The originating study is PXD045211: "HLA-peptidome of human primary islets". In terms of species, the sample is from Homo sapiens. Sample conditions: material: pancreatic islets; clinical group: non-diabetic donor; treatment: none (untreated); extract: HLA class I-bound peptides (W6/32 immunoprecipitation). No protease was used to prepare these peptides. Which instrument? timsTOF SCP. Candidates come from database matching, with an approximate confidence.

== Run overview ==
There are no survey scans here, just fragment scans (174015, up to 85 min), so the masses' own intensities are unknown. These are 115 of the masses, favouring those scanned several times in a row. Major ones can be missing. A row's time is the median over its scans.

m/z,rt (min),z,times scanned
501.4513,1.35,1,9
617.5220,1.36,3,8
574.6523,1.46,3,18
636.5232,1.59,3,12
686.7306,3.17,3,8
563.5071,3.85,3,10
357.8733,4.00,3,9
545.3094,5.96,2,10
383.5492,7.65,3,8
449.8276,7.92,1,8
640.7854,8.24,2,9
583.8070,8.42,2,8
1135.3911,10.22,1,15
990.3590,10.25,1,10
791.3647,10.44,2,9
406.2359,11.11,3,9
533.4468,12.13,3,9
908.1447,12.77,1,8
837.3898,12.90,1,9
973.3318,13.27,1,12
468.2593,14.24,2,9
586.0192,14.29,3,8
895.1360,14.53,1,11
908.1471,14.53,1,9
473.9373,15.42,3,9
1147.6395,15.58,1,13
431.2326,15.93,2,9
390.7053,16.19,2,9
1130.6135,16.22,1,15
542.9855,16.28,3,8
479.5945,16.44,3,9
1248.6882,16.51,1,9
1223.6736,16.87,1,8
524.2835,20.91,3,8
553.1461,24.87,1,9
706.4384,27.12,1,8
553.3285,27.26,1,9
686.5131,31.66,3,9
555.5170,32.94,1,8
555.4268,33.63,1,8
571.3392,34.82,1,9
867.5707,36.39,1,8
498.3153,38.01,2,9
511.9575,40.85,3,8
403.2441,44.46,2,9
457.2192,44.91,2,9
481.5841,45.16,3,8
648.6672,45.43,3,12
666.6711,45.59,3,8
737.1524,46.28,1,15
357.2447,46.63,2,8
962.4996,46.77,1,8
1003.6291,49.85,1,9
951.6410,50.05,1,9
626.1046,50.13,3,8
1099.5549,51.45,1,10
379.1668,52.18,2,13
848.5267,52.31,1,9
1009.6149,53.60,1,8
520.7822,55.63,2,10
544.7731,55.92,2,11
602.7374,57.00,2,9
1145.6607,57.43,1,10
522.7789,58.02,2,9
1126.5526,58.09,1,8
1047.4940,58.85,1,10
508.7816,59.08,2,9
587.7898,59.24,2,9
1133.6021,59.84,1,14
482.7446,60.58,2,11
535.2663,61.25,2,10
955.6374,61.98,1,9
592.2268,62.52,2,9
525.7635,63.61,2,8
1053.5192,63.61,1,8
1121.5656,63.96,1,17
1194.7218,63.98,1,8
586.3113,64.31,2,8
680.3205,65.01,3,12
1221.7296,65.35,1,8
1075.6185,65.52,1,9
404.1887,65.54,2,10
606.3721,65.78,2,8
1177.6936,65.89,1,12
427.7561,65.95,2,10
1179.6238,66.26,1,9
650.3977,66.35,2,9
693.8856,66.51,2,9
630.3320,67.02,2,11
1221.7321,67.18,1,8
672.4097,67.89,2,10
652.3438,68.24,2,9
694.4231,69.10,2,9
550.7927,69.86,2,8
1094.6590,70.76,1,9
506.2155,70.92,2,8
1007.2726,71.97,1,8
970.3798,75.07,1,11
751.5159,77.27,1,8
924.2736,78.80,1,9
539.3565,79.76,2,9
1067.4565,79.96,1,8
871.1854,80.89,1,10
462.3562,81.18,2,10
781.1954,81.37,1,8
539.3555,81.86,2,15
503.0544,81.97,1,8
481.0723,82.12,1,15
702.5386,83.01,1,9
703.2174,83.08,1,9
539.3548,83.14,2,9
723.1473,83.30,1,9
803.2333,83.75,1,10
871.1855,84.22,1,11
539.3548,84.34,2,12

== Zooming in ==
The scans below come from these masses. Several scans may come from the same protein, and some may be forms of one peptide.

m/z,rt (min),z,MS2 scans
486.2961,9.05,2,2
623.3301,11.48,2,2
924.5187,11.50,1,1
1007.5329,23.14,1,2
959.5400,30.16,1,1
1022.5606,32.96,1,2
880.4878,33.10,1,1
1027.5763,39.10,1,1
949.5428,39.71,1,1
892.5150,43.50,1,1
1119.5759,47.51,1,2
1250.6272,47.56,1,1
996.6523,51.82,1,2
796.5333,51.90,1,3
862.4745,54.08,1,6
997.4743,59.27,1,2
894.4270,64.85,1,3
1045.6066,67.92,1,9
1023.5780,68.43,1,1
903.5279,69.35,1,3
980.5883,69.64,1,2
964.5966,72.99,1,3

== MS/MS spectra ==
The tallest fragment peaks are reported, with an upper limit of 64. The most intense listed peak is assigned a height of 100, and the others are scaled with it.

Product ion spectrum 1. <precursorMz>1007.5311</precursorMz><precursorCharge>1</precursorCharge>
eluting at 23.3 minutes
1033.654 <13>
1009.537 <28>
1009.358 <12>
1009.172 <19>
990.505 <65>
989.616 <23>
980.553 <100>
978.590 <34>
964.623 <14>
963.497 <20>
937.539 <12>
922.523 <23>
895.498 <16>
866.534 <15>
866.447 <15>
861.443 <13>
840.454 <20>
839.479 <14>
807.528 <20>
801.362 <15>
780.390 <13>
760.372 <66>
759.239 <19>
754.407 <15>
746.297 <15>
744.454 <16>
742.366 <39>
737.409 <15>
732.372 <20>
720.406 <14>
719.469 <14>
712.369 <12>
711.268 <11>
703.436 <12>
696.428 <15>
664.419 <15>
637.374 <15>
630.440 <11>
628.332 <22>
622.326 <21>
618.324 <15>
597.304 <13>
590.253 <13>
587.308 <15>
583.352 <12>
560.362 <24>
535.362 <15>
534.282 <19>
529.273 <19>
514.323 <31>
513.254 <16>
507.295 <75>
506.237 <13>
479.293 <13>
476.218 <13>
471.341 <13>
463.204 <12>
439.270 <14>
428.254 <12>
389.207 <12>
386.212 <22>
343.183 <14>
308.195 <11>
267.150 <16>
Fragment assignments: 507.295 [y_4], 622.326 [y_5], 386.212 [b_4], 760.372 [b_7], 861.443 [b_8], 742.366 [b_7-H2O], 732.372 [a_7], 990.505 [parent-NH3], 428.254 [internal-AIDK], 476.218 [internal-DKMT]
Putative peptide: NSAIDKMTK
Assignment confidence: very strong
Alternatives: none
From: Catenin alpha-1 (CTNNA1, P35221)

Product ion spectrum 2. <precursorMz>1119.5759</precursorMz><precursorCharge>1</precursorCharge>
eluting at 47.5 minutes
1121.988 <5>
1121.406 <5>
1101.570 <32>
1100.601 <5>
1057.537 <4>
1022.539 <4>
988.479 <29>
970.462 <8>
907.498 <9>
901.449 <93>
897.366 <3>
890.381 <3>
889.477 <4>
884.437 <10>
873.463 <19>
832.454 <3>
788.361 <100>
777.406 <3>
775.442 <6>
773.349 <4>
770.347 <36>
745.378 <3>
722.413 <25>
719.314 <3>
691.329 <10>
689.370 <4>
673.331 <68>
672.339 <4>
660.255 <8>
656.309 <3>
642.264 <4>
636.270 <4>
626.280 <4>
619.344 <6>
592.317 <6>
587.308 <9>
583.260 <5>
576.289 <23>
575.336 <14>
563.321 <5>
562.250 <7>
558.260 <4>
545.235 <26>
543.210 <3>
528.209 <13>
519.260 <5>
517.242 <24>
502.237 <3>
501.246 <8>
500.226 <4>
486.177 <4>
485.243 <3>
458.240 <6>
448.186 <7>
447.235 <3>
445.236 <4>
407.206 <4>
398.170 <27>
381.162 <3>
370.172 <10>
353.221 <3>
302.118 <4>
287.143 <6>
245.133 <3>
Fragment assignments: 447.235 [y_4], 575.336 [y_5], 722.413 [y_6], 907.498 [y_8], 1022.539 [y_9], 398.170 [b_4], 545.235 [b_5], 673.331 [b_6], 788.361 [b_7], 901.449 [b_8], 988.479 [b_9], 832.454 [y_7-H2O], 889.477 [y_8-H2O], 528.209 [b_5-NH3], 656.309 [b_6-NH3], 770.347 [b_7-H2O], 884.437 [b_8-NH3], 970.462 [b_9-H2O], 370.172 [a_4], 517.242 [a_5], 873.463 [a_8], 1101.570 [parent-H2O], 448.186 [internal-DGQF], 519.260 [internal-QFKD]
Putative peptide: PDGQFKDISL
Assignment confidence: very strong
Alternatives: none
From: Peroxiredoxin-1 (PRDX1, Q06830)

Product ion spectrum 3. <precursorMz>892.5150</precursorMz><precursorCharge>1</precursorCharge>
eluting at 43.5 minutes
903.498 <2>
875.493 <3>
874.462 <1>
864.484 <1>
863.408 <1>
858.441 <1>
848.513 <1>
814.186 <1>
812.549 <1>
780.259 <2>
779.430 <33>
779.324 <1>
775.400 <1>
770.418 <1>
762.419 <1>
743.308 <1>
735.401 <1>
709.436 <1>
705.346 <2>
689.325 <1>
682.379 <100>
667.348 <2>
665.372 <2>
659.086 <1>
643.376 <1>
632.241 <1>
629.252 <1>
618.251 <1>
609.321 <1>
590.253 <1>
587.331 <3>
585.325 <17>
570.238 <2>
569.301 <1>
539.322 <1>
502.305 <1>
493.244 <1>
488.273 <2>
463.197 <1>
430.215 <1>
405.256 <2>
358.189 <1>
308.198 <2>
Fragment assignments: 488.273 [y_5], 585.325 [y_6], 682.379 [y_7], 779.430 [y_8], 308.198 [b_3], 405.256 [b_4], 502.305 [b_5], 875.493 [parent-NH3]
Putative peptide: LPPPPTSAL
Assignment confidence: moderate
Alternatives: LPPPPLTAS (very weak); IPPPEILN (very weak)
The fragments do not clearly separate these candidates.
From: Angiomotin-like protein 1 (AMOTL1, Q8IY63), if the peptide is right

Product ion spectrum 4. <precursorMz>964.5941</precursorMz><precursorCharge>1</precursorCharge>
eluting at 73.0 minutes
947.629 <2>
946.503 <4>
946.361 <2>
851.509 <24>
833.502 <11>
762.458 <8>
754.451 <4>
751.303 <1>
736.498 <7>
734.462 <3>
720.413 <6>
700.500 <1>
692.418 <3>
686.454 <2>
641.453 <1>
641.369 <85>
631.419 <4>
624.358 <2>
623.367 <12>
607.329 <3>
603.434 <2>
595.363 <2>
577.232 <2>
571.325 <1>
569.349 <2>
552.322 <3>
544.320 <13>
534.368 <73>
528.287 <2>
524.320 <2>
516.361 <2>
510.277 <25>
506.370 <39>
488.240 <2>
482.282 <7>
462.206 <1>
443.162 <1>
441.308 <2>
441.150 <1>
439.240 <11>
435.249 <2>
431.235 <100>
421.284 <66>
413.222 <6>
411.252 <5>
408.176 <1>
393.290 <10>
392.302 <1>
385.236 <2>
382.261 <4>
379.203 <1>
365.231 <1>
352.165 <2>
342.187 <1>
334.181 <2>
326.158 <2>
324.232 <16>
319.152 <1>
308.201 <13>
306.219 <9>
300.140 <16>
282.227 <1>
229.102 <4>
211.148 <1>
Fragment assignments: 334.181 [y_3], 431.235 [y_4], 544.320 [y_5], 641.369 [y_6], 754.451 [y_7], 851.509 [y_8], 211.148 [b_2], 324.232 [b_3], 421.284 [b_4], 534.368 [b_5], 631.419 [b_6], 762.458 [b_7], 833.502 [b_8], 413.222 [y_4-H2O], 516.361 [b_5-H2O], 393.290 [a_4], 506.370 [a_5], 603.434 [a_6], 734.462 [a_7], 229.102 [internal-PM], 300.140 [internal-PMA], 308.201 [internal-PLP], 342.187 [internal-LPM], 439.240 [internal-PLPM], 510.277 [internal-PLPMA]
Putative peptide: LPLPLPMAL
Assignment confidence: very strong
Alternatives: none
From: Angiomotin-like protein 1 (AMOTL1, Q8IY63)

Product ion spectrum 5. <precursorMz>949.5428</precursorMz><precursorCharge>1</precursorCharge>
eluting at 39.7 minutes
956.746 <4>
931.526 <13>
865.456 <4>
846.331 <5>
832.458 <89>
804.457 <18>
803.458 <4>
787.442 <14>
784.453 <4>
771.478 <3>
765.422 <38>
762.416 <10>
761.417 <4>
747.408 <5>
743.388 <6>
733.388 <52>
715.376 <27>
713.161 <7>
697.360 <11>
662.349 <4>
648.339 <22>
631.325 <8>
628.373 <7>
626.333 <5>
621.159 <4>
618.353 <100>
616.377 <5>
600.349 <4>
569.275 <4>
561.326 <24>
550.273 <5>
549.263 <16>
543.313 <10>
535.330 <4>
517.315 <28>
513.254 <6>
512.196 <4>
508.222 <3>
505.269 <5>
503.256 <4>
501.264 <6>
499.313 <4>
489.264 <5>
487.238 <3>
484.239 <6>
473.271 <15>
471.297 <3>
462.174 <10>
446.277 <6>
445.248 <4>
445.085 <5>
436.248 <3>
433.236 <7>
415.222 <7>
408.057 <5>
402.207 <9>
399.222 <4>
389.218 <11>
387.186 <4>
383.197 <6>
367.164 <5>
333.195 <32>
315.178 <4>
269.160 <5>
Fragment assignments: 433.236 [y_4], 561.326 [y_5], 765.422 [y_7], 389.218 [b_4], 517.315 [b_5], 618.353 [b_6], 733.388 [b_7], 832.458 [b_8], 415.222 [y_4-H2O], 543.313 [y_5-H2O], 747.408 [y_7-H2O], 499.313 [b_5-H2O], 600.349 [b_6-H2O], 715.376 [b_7-H2O], 804.457 [a_8], 931.526 [parent-H2O], 333.195 [internal-FGK], 446.277 [internal-LFGK]
Putative peptide: ALFGKTDVV
Assignment confidence: very strong
Alternatives: none
From: Ankyrin repeat and SAM domain-containing protein 1A (ANKS1A, Q92625)

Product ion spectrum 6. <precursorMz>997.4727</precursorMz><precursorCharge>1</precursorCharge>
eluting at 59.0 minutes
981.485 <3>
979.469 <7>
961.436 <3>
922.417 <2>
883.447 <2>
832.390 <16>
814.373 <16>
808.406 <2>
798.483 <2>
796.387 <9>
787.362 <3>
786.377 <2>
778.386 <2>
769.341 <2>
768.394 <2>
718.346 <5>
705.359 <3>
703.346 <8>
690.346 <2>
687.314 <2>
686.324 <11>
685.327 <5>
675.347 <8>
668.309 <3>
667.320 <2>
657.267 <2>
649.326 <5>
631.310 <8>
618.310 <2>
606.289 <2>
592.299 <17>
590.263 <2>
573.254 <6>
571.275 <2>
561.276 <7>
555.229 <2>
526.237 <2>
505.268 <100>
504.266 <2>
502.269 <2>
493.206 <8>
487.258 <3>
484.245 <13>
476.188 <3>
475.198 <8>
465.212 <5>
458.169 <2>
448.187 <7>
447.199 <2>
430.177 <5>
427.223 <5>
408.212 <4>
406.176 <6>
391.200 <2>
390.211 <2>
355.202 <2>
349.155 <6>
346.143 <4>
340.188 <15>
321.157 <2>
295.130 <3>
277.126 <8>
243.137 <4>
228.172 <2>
Fragment assignments: 295.130 [y_2], 408.212 [y_3], 505.268 [y_4], 592.299 [y_5], 649.326 [y_6], 796.387 [y_7], 349.155 [b_3], 406.176 [b_4], 493.206 [b_5], 590.263 [b_6], 703.346 [b_7], 832.390 [b_8], 390.211 [y_3-H2O], 487.258 [y_4-H2O], 631.310 [y_6-H2O], 778.386 [y_7-H2O], 475.198 [b_5-H2O], 476.188 [b_5-NH3], 685.327 [b_7-H2O], 686.324 [b_7-NH3], 814.373 [b_8-H2O], 321.157 [a_3], 465.212 [a_5], 675.347 [a_7], 979.469 [parent-H2O], 243.137 [internal-LE], 340.188 [internal-PLE], 355.202 [internal-GSPL], 427.223 [internal-SPLE]
Putative peptide: NSFGSPLEF
Assignment confidence: very strong
Alternatives: none
From: Serine/arginine repetitive matrix protein 2 (SRRM2, Q9UQ35)

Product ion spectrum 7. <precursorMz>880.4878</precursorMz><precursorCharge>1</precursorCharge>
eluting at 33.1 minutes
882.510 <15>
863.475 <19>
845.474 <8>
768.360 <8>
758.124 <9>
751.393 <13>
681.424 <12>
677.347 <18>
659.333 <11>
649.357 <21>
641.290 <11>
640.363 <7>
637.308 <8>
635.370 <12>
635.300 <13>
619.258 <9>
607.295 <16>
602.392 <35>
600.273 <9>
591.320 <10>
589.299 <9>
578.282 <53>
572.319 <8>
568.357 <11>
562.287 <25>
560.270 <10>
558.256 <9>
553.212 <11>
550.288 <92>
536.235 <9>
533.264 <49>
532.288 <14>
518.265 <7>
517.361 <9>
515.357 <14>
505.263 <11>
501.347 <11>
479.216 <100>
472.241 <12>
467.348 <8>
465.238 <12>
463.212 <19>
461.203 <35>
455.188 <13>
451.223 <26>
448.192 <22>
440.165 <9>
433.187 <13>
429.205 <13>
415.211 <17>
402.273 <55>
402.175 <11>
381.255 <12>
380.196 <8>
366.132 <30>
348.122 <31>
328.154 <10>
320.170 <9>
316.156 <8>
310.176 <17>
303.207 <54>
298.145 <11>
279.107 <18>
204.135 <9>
Fragment assignments: 204.135 [y_2], 303.207 [y_3], 402.273 [y_4], 515.357 [y_5], 602.392 [y_6], 366.132 [b_3], 479.216 [b_4], 578.282 [b_5], 677.347 [b_6], 461.203 [b_4-H2O], 560.270 [b_5-H2O], 659.333 [b_6-H2O], 451.223 [a_4], 550.288 [a_5], 649.357 [a_6], 298.145 [internal-DSL-H2O], 316.156 [internal-DSL]
Putative peptide: YDSLVVGK
Assignment confidence: very strong
Alternatives: none
From: Cdc42 effector protein 1 (CDC42EP1, Q00587)

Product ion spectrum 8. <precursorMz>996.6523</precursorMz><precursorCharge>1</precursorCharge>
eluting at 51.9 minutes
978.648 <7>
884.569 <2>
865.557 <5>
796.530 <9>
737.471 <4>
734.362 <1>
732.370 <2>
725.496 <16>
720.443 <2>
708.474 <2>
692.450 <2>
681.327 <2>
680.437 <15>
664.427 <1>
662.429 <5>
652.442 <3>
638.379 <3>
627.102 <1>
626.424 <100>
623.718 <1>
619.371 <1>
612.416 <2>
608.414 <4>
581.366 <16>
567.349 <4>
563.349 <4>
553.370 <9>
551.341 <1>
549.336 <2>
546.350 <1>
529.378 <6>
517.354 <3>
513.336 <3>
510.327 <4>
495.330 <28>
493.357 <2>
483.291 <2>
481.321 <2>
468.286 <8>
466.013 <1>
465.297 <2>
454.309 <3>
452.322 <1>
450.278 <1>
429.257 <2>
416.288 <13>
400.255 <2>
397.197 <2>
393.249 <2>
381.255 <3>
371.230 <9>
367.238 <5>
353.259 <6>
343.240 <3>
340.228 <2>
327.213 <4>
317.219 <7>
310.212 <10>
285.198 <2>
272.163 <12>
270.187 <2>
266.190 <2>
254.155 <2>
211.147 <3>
Fragment assignments: 317.219 [y_3], 416.288 [y_4], 529.378 [y_5], 626.424 [y_6], 725.496 [y_7], 796.530 [y_8], 272.163 [b_3], 371.230 [b_4], 468.286 [b_5], 581.366 [b_6], 680.437 [b_7], 737.471 [b_8], 865.557 [b_9], 708.474 [y_7-NH3], 450.278 [b_5-H2O], 563.349 [b_6-H2O], 662.429 [b_7-H2O], 343.240 [a_4], 553.370 [a_6], 652.442 [a_7], 978.648 [parent-H2O], 211.147 [internal-PL], 270.187 [internal-VAV], 285.198 [internal-VGK], 310.212 [internal-VPL], 367.238 [internal-VAVP], 381.255 [internal-AVPL], 495.330 [internal-PLVGK]
Putative peptide: TVAVPLVGKL
Assignment confidence: very strong
Alternatives: none
From: Derlin-1 (DERL1, Q9BUN8)

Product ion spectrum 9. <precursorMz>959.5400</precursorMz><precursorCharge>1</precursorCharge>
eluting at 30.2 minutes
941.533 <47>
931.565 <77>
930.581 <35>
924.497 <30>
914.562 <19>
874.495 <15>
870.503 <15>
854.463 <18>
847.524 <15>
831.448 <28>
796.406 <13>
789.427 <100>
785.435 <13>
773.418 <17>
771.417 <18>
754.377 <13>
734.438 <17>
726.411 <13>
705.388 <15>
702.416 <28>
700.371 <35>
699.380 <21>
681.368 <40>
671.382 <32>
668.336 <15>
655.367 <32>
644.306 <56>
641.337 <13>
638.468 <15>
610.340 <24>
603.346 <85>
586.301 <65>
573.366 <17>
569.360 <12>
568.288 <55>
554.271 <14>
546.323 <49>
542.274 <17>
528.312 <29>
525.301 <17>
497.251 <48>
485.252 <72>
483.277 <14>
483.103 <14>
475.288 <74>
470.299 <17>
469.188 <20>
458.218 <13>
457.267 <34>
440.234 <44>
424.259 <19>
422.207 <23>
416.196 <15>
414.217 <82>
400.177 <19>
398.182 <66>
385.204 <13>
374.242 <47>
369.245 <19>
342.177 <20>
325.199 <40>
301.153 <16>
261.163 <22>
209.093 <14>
Fragment assignments: 374.242 [y_3], 475.288 [y_4], 546.323 [y_5], 603.346 [y_6], 789.427 [y_7], 414.217 [b_4], 485.252 [b_5], 586.301 [b_6], 699.380 [b_7], 528.312 [y_5-H2O], 771.417 [y_7-H2O], 568.288 [b_6-H2O], 681.368 [b_7-H2O], 796.406 [b_8-NH3], 671.382 [a_7], 941.533 [parent-H2O], 416.196 [internal-WGAT]
Putative peptide: AVWGATLNK
Assignment confidence: very strong
Alternatives: none
From: Serine-threonine kinase receptor-associated protein (STRAP, Q9Y3F4)

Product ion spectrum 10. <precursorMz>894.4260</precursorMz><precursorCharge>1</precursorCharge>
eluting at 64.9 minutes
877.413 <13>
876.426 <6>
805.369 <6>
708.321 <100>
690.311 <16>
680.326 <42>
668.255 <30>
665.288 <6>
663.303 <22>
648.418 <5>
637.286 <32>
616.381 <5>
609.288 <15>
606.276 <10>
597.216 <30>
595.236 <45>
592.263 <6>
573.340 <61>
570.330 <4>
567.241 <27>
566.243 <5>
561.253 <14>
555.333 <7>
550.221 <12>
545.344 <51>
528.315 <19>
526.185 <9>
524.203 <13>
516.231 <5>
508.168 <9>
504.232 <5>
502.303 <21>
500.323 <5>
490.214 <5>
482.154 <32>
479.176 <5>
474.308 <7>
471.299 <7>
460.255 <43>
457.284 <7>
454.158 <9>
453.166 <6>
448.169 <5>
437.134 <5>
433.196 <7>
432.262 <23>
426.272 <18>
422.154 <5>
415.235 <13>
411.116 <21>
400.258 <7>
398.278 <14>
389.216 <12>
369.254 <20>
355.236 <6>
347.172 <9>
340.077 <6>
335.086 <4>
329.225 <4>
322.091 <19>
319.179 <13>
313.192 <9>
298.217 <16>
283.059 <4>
Fragment assignments: 526.185 [y_5], 597.216 [y_6], 668.255 [y_7], 298.217 [b_3], 369.254 [b_4], 426.272 [b_5], 573.340 [b_6], 508.168 [y_5-H2O], 555.333 [b_6-H2O], 398.278 [a_5], 545.344 [a_6], 876.426 [parent-H2O], 877.413 [parent-NH3], 313.192 [internal-LAAG], 347.172 [internal-AAGF]
Putative peptide: ILAAGFDGM
Assignment confidence: strong
Alternatives: none
From: Glycoprotein endo-alpha-1,2-mannosidase-like protein (MANEAL, Q5VSG8)

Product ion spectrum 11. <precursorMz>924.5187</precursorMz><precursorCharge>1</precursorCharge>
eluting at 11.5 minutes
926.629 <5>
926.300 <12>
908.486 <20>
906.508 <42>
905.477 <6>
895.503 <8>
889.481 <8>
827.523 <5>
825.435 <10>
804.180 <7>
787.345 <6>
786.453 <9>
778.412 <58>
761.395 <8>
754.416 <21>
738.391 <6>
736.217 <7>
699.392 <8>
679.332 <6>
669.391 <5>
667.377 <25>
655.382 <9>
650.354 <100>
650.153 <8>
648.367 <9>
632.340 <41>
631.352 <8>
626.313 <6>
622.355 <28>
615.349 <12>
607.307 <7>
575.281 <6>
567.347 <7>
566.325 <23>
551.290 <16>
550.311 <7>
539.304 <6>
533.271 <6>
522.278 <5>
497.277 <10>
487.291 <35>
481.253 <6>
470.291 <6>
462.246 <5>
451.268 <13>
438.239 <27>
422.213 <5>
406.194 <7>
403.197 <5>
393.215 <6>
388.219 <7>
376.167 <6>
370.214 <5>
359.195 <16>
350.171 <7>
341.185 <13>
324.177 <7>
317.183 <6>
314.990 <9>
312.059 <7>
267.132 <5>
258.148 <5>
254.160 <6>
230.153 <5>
Fragment assignments: 438.239 [y_3], 566.325 [y_4], 667.377 [y_5], 754.416 [y_6], 825.435 [y_7], 258.148 [b_3], 359.195 [b_4], 487.291 [b_5], 650.354 [b_6], 778.412 [b_7], 341.185 [b_4-H2O], 632.340 [b_6-H2O], 761.395 [b_7-NH3], 230.153 [a_3], 622.355 [a_6], 906.508 [parent-H2O], 317.183 [internal-STK], 388.219 [internal-ASTK], 393.215 [internal-TKY]
Putative peptide: VASTKYQK
Assignment confidence: very strong
Alternatives: none
From: Catenin alpha-1 (CTNNA1, P35221) (or a close relative)

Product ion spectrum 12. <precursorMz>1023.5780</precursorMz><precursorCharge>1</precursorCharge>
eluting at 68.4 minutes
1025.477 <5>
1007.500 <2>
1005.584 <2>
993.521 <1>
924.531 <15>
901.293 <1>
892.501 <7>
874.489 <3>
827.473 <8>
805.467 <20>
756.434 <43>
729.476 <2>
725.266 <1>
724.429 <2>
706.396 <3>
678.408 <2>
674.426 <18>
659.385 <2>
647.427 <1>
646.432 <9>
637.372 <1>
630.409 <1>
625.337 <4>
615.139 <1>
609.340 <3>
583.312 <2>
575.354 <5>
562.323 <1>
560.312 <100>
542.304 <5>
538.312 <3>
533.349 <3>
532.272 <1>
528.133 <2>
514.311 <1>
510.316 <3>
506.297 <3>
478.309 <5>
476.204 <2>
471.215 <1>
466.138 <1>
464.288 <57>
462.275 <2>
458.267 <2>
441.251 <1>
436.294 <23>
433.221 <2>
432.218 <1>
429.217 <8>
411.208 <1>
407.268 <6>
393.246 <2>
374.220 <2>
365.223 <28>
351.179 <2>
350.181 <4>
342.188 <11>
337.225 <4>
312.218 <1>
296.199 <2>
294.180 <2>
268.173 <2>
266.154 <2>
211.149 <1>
Fragment assignments: 350.181 [y_3], 560.312 [y_5], 659.385 [y_6], 756.434 [y_7], 827.473 [y_8], 924.531 [y_9], 268.173 [b_3], 365.223 [b_4], 464.288 [b_5], 674.426 [b_7], 805.467 [b_8], 892.501 [b_9], 542.304 [y_5-H2O], 874.489 [b_9-H2O], 337.225 [a_4], 436.294 [a_5], 646.432 [a_7], 1005.584 [parent-H2O], 211.149 [internal-PL], 266.154 [internal-PAP], 294.180 [internal-PVP], 342.188 [internal-PLM], 407.268 [internal-PVPL], 429.217 [internal-PLMS], 441.251 [internal-VPLM], 462.275 [internal-PAPVP], 538.312 [internal-PVPLM], 575.354 [internal-PAPVPL], 625.337 [internal-PVPLMS], 351.179 [y_3 13C], 647.427 [a_7 13C]
Putative peptide: VPAPVPLMSL
Assignment confidence: strong
Alternatives: none
From: Serine/arginine repetitive matrix protein 2 (SRRM2, Q9UQ35)

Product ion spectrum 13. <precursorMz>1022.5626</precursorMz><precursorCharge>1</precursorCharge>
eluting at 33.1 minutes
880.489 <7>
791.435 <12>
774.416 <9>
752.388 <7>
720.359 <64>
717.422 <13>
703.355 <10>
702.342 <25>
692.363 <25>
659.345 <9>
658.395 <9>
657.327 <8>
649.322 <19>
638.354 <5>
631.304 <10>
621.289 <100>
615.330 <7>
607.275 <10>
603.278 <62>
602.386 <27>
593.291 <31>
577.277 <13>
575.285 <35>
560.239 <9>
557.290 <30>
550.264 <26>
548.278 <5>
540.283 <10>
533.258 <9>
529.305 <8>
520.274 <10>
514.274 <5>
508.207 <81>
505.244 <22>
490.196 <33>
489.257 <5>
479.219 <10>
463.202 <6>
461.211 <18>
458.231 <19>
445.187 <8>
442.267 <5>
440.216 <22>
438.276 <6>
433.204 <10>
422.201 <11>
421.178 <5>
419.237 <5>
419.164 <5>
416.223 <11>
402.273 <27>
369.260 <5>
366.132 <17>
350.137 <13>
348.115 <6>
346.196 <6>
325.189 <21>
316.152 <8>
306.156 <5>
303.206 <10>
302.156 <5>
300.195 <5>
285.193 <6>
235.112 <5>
Against scan 7, this peptide measures about 142.07 Da heavier. Shared peaks include that scan's y_3, y_4 and y_6. Shifted by that mass: that scan's b_3 to 508.207 (b_5 here), b_4 to 621.289 (b_6 here), b_5 to 720.359 (b_7 here).
Fragment assignments: 303.206 [y_3], 402.273 [y_4], 602.386 [y_6], 717.422 [y_7], 880.489 [y_8], 306.156 [b_3], 421.178 [b_4], 508.207 [b_5], 621.289 [b_6], 720.359 [b_7], 285.193 [y_3-H2O], 490.196 [b_5-H2O], 603.278 [b_6-H2O], 702.342 [b_7-H2O], 593.291 [a_6], 692.363 [a_7], 235.112 [internal-AY], 300.195 [internal-SLV], 316.152 [internal-DSL], 350.137 [internal-AYD], 366.132 [internal-YDS], 479.219 [internal-YDSL], 703.355 [b_7-H2O 13C]
Putative peptide: AAYDSLVVGK
Assignment confidence: very strong
Alternatives: none
From: Cdc42 effector protein 1 (CDC42EP1, Q00587)

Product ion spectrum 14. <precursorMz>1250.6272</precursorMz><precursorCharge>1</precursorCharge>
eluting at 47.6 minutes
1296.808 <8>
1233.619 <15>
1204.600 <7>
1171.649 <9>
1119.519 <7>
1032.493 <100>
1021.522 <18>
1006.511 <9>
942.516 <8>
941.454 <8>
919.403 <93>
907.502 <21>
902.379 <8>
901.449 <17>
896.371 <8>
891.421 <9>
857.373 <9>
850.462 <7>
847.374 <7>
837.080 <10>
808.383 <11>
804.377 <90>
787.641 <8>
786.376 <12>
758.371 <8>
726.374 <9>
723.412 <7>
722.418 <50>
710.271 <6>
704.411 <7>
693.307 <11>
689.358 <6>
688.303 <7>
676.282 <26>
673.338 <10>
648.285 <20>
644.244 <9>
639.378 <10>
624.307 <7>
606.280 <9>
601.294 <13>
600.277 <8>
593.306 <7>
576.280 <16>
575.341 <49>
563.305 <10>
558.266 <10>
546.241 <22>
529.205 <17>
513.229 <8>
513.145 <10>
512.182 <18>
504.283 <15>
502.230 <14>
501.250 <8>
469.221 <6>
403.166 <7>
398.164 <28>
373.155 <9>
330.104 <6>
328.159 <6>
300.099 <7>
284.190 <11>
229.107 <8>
Against scan 2, this peptide measures about 131.05 Da heavier. Shared peaks include scan 2's y_5, y_6 and y_8. Moved by the same mass: that scan's b_5 to 676.282 (b_6 here), b_6 to 804.377 (b_7 here), b_7 to 919.403 (b_8 here), b_8 to 1032.493 (b_9 here), b_9 to 1119.519 (b_10 here).
Fragment assignments: 575.341 [y_5], 722.418 [y_6], 850.462 [y_7], 907.502 [y_8], 229.107 [b_2], 529.205 [b_5], 676.282 [b_6], 804.377 [b_7], 919.403 [b_8], 1032.493 [b_9], 1119.519 [b_10], 704.411 [y_6-H2O], 512.182 [b_5-NH3], 786.376 [b_7-H2O], 902.379 [b_8-NH3], 648.285 [a_6], 891.421 [a_8], 1233.619 [parent-NH3], 398.164 [internal-PDGQ], 504.283 [internal-FKDI], 673.338 [internal-PDGQFK], 723.412 [y_6 13C]
Putative peptide: MPDGQFKDISL
Assignment confidence: very strong
Alternatives: none
From: Peroxiredoxin-1 (PRDX1, Q06830)

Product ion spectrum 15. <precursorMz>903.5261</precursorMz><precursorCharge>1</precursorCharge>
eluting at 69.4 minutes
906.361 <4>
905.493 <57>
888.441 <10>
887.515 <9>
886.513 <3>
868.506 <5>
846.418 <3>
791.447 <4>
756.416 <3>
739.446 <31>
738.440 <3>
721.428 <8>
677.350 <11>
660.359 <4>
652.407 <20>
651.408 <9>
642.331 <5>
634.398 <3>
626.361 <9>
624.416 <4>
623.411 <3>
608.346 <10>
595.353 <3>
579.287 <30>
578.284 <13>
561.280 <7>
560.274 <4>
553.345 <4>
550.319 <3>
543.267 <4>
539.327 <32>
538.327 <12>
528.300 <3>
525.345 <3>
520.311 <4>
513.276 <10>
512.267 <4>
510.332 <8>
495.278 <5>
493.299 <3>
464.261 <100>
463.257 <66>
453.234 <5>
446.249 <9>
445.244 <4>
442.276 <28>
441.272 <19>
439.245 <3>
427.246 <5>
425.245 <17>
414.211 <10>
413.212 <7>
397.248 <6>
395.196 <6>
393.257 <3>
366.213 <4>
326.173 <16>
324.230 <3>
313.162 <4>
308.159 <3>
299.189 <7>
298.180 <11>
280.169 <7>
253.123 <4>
Fragment assignments: 253.123 [y_2], 463.257 [y_4], 578.284 [y_5], 677.350 [y_6], 441.272 [b_4], 538.327 [b_5], 651.408 [b_6], 738.440 [b_7], 445.244 [y_4-H2O], 560.274 [y_5-H2O], 520.311 [b_5-H2O], 510.332 [a_5], 623.411 [a_6], 280.169 [internal-PLS-H2O], 298.180 [internal-PLS], 326.173 [internal-DPL], 425.245 [internal-IVDP]
Putative peptide: IIVDPLSF
Assignment confidence: very strong
Alternatives: none
From: Catenin alpha-1 (CTNNA1, P35221)

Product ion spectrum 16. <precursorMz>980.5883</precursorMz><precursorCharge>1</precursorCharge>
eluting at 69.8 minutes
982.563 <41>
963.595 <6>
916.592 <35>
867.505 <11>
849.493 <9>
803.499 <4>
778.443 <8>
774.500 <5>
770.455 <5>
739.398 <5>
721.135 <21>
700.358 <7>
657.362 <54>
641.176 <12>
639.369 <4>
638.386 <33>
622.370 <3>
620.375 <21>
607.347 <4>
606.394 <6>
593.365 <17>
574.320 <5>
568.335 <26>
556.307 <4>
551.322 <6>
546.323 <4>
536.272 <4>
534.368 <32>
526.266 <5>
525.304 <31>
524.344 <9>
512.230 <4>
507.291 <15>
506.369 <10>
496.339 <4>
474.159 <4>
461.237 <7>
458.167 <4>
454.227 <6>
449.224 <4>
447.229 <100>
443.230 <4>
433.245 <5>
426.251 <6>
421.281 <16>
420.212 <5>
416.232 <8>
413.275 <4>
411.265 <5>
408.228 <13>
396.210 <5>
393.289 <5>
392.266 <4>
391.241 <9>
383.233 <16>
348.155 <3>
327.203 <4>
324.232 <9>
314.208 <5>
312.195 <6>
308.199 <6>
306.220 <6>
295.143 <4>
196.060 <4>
Relative to scan 4, the neutral mass is about 15.99 Da heavier. Shared peaks include that scan's b_3, b_4 and b_5. Moved by the same mass: that scan's b_7 to 778.443, b_8 to 849.493, y_4 to 447.229, y_6 to 657.362, y_7 to 770.455.
Fragment assignments: 447.229 [y_4], 657.362 [y_6], 770.455 [y_7], 867.505 [y_8], 324.232 [b_3], 421.281 [b_4], 534.368 [b_5], 778.443 [b_7], 849.493 [b_8], 383.233 [y_4-CH4SO], 593.365 [y_6-CH4SO], 803.499 [y_8-CH4SO], 393.289 [a_4], 506.369 [a_5], 916.592 [parent-CH4SO], 308.199 [internal-PLP], 526.266 [internal-PLPM[Oxidation]A]
Putative peptide: LPLPLPM[Oxidation]AL
Assignment confidence: very strong
Alternatives: none
From: Angiomotin-like protein 1 (AMOTL1, Q8IY63)

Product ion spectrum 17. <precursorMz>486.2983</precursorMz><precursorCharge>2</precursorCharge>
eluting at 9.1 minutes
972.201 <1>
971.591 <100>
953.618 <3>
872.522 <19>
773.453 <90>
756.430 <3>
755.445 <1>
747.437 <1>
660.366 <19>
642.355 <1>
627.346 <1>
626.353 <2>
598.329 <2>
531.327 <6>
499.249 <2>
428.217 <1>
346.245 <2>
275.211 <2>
Fragment assignments: 275.211 [y_2], 346.245 [y_3], 531.327 [y_5], 660.366 [y_6], 773.453 [y_7], 872.522 [y_8], 626.353 [b_6], 642.355 [y_6-H2O], 755.445 [y_7-H2O], 756.430 [y_7-NH3], 971.591 [parent], 428.217 [internal-LENA], 627.346 [b_6 13C]
Putative peptide: VVLENAAKK
Assignment confidence: very strong
Alternatives: none
From: Exosome complex component 10 (EXOSC10, Q01780)

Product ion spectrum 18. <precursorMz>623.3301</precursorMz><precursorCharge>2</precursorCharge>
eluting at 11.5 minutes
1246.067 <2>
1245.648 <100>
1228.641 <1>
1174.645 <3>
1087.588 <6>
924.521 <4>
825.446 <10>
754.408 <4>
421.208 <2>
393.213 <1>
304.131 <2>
Fragment assignments: 754.408 [y_6], 825.446 [y_7], 924.521 [y_8], 1087.588 [y_9], 1174.645 [y_10], 421.208 [b_4], 304.131 [b_3-H2O], 393.213 [a_4], 1245.648 [parent]
Putative peptide: ASYVASTKYQK
Assignment confidence: very strong
Alternatives: none
From: Catenin alpha-1 (CTNNA1, P35221) (or a close relative)

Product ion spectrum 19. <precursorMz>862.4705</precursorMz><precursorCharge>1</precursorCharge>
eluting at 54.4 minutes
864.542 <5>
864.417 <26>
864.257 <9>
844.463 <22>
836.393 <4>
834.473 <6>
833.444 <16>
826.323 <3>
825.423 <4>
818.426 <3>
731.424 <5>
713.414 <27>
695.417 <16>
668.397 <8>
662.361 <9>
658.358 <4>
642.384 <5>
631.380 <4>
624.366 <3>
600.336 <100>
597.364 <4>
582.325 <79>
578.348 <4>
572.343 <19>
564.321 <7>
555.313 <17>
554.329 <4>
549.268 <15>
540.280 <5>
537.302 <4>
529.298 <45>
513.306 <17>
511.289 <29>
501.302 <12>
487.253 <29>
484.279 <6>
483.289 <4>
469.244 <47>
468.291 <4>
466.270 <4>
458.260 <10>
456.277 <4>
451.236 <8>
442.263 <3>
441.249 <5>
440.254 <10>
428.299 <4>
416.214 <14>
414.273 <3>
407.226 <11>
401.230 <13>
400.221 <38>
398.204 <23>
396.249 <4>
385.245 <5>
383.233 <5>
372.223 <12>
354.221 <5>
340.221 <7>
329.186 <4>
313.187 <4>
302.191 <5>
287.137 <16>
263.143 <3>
Fragment assignments: 263.143 [y_2], 549.268 [y_6], 662.361 [y_7], 458.260 [b_5], 529.298 [b_6], 600.336 [b_7], 713.414 [b_8], 383.233 [b_4-H2O], 440.254 [b_5-H2O], 511.289 [b_6-H2O], 582.325 [b_7-H2O], 695.417 [b_8-H2O], 501.302 [a_6], 572.343 [a_7], 844.463 [parent-H2O], 287.137 [internal-SGAA], 313.187 [internal-GAAL], 329.186 [internal-ISGA]
Putative peptide: SIISGAALM
Assignment confidence: very strong
Alternatives: none
From: Catenin alpha-1 (CTNNA1, P35221) (or a close relative)

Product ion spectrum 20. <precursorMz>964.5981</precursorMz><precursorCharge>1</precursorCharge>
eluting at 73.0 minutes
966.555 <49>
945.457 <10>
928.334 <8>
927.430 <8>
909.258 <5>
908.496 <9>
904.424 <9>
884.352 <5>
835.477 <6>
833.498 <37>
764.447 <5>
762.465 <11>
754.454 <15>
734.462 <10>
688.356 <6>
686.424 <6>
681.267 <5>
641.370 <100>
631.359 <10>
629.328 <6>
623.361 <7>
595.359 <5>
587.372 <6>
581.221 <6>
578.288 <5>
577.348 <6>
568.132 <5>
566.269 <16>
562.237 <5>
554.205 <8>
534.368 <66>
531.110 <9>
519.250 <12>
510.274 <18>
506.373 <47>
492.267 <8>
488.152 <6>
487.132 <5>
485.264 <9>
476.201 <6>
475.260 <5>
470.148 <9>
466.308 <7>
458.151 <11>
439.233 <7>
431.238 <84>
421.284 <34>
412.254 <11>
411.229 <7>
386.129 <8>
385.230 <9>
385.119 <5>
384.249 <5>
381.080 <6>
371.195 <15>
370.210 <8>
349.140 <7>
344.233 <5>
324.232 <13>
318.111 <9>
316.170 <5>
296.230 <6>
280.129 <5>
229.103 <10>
Same precursor as scan 4 and at about the same time. Recurring here: that scan's b_3, b_4, b_5, b_7, b_8, y_4, y_6 and y_7.
Fragment assignments: 431.238 [y_4], 641.370 [y_6], 754.454 [y_7], 324.232 [b_3], 421.284 [b_4], 534.368 [b_5], 762.465 [b_7], 833.498 [b_8], 316.170 [y_3-H2O], 296.230 [a_3], 506.373 [a_5], 734.462 [a_7], 229.103 [internal-PM], 439.233 [internal-PLPM], 510.274 [internal-PLPMA]
Putative peptide: LPLPLPMAL
Assignment confidence: very strong
Alternatives: none
From: Angiomotin-like protein 1 (AMOTL1, Q8IY63)

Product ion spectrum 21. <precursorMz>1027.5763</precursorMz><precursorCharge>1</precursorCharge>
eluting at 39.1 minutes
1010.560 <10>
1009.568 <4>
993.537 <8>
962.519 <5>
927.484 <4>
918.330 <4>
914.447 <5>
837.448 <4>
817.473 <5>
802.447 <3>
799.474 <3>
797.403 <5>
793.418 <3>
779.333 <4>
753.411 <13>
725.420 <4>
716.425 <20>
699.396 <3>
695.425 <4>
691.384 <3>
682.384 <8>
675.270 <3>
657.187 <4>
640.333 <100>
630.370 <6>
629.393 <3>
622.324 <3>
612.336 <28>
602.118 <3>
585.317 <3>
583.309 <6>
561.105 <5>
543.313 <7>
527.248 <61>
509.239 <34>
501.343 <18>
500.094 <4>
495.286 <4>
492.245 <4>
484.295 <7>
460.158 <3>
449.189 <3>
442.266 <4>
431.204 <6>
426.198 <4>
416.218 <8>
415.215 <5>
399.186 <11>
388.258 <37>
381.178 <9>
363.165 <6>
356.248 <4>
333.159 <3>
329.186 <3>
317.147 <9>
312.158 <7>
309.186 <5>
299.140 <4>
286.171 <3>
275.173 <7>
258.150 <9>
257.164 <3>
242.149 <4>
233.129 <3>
Fragment assignments: 275.173 [y_2], 388.258 [y_3], 501.343 [y_4], 629.393 [y_5], 716.425 [y_6], 817.473 [y_7], 312.158 [b_3], 399.186 [b_4], 527.248 [b_5], 640.333 [b_6], 753.411 [b_7], 257.164 [y_2-H2O], 699.396 [y_6-NH3], 799.474 [y_7-H2O], 381.178 [b_4-H2O], 509.239 [b_5-H2O], 622.324 [b_6-H2O], 612.336 [a_6], 725.420 [a_7], 1009.568 [parent-H2O], 1010.560 [parent-NH3], 242.149 [internal-QI], 299.140 [internal-TSQ-H2O], 317.147 [internal-TSQ], 329.186 [internal-SQI], 416.218 [internal-VTSQ], 442.266 [internal-SQIL]
Putative peptide: [Gln->pyro-Glu]-QVTSQILQK
Assignment confidence: very strong
Alternatives: none
From: Hepatoma-derived growth factor-related protein 2 (HDGFL2, Q7Z4V5)

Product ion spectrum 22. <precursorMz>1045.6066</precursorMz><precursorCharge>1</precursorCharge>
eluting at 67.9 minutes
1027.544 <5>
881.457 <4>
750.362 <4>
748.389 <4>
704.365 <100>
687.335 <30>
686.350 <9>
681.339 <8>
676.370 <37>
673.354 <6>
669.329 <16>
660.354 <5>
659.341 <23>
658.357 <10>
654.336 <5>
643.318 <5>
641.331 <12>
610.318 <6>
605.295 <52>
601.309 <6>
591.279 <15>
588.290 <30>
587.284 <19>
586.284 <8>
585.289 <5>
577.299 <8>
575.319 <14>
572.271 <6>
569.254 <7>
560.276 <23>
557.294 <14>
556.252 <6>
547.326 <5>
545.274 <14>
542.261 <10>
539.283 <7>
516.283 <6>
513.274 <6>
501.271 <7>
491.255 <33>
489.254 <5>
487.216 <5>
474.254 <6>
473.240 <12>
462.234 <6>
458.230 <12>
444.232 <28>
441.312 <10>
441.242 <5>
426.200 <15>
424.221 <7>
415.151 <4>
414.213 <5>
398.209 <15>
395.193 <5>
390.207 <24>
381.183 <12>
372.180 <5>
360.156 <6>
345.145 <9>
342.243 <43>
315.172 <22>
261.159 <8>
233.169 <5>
Fragment assignments: 342.243 [y_3], 441.312 [y_4], 261.159 [b_2], 390.207 [b_3], 491.255 [b_4], 605.295 [b_5], 704.365 [b_6], 473.240 [b_4-H2O], 587.284 [b_5-H2O], 686.350 [b_6-H2O], 687.335 [b_6-NH3], 233.169 [a_2], 577.299 [a_5], 676.370 [a_6], 315.172 [internal-TNV], 345.145 [internal-ETN], 458.230 [internal-LETN]
Putative peptide: FLETNVPLL
Assignment confidence: very strong
Alternatives: none
From: Catenin alpha-1 (CTNNA1, P35221) (or a close relative)

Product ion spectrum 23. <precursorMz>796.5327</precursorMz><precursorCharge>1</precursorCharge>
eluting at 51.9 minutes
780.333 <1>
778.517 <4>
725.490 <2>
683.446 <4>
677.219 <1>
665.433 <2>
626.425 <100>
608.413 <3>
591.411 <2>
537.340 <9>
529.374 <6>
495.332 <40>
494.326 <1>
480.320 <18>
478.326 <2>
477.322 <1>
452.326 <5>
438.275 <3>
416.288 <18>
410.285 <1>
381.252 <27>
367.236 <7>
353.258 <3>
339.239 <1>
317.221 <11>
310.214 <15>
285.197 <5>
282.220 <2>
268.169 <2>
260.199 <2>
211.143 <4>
Relative to scan 8, this peptide measures about 200.12 Da lighter. Recurring here: scan 8's y_3, y_4, y_5, y_6 and y_7. Shifted by that mass: scan 8's b_5 to 268.169 (b_3 here), b_6 to 381.252 (b_4 here), b_7 to 480.320 (b_5 here), b_8 to 537.340 (b_6 here), b_9 to 665.433 (b_7 here).
Fragment assignments: 260.199 [y_2], 317.221 [y_3], 416.288 [y_4], 529.374 [y_5], 626.425 [y_6], 725.490 [y_7], 268.169 [b_3], 381.252 [b_4], 480.320 [b_5], 537.340 [b_6], 665.433 [b_7], 353.258 [a_4], 452.326 [a_5], 778.517 [parent-H2O], 211.143 [internal-PL], 285.197 [internal-VGK], 310.214 [internal-VPL], 367.236 [internal-PLVG], 495.332 [internal-PLVGK]
Putative peptide: AVPLVGKL
Assignment confidence: very strong
Alternatives: none
From: Derlin-1 (DERL1, Q9BUN8)

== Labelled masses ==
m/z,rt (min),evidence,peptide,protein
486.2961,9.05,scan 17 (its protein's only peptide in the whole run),VVLENAAKK,EXOSC10 (rests on one peptide)
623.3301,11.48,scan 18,ASYVASTKYQK,CTNNA1 (or a close relative)
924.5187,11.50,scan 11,VASTKYQK,CTNNA1 (or a close relative)
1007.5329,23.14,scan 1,NSAIDKMTK,CTNNA1
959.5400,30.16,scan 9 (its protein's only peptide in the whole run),AVWGATLNK,STRAP (rests on one peptide)
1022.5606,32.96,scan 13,AAYDSLVVGK,CDC42EP1
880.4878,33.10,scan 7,YDSLVVGK,CDC42EP1
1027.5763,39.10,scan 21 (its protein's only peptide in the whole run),[Gln->pyro-Glu]-QVTSQILQK,HDGFL2 (rests on one peptide)
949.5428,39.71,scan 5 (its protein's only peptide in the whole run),ALFGKTDVV,ANKS1A (rests on one peptide)
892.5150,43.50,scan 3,LPPPPTSAL (uncertain),"AMOTL1, if the peptide is right"
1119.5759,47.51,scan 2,PDGQFKDISL,PRDX1
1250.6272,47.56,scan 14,MPDGQFKDISL,PRDX1
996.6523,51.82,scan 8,TVAVPLVGKL,DERL1
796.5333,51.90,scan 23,AVPLVGKL,DERL1
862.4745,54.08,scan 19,SIISGAALM,CTNNA1 (or a close relative)
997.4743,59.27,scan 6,NSFGSPLEF,SRRM2
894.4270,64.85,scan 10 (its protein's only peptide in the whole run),ILAAGFDGM,MANEAL (rests on one peptide)
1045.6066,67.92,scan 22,FLETNVPLL,CTNNA1 (or a close relative)
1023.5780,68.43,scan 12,VPAPVPLMSL,SRRM2
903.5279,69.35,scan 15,IIVDPLSF,CTNNA1
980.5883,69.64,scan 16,LPLPLPM[Oxidation]AL,AMOTL1
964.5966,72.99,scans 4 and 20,LPLPLPMAL,AMOTL1

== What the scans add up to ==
- Scans 1, 11, 15, 18, 19 and 22: 6 peptides of Catenin alpha-1 (CTNNA1, P35221). These scans cover residues 289-296, 311-319, 365-373, 394-402 and 835-845 of its 906 residues. 4 of the peptides could also come from a close relative.
- Scans 2 and 14: 2 peptides of Peroxiredoxin-1 (PRDX1, Q06830). These scans cover residues 21-31 of its 199 residues.
- Scans 6 and 12: 2 peptides of Serine/arginine repetitive matrix protein 2 (SRRM2, Q9UQ35). These scans cover residues 1325-1333 and 2211-2220 of its 2752 residues.
- Scans 7 and 13: 2 peptides of Cdc42 effector protein 1 (CDC42EP1, Q00587). These scans cover residues 128-137 of its 391 residues.
- Scans 8 and 23: 2 peptides of Derlin-1 (DERL1, Q9BUN8). These scans cover residues 22-31 of its 251 residues.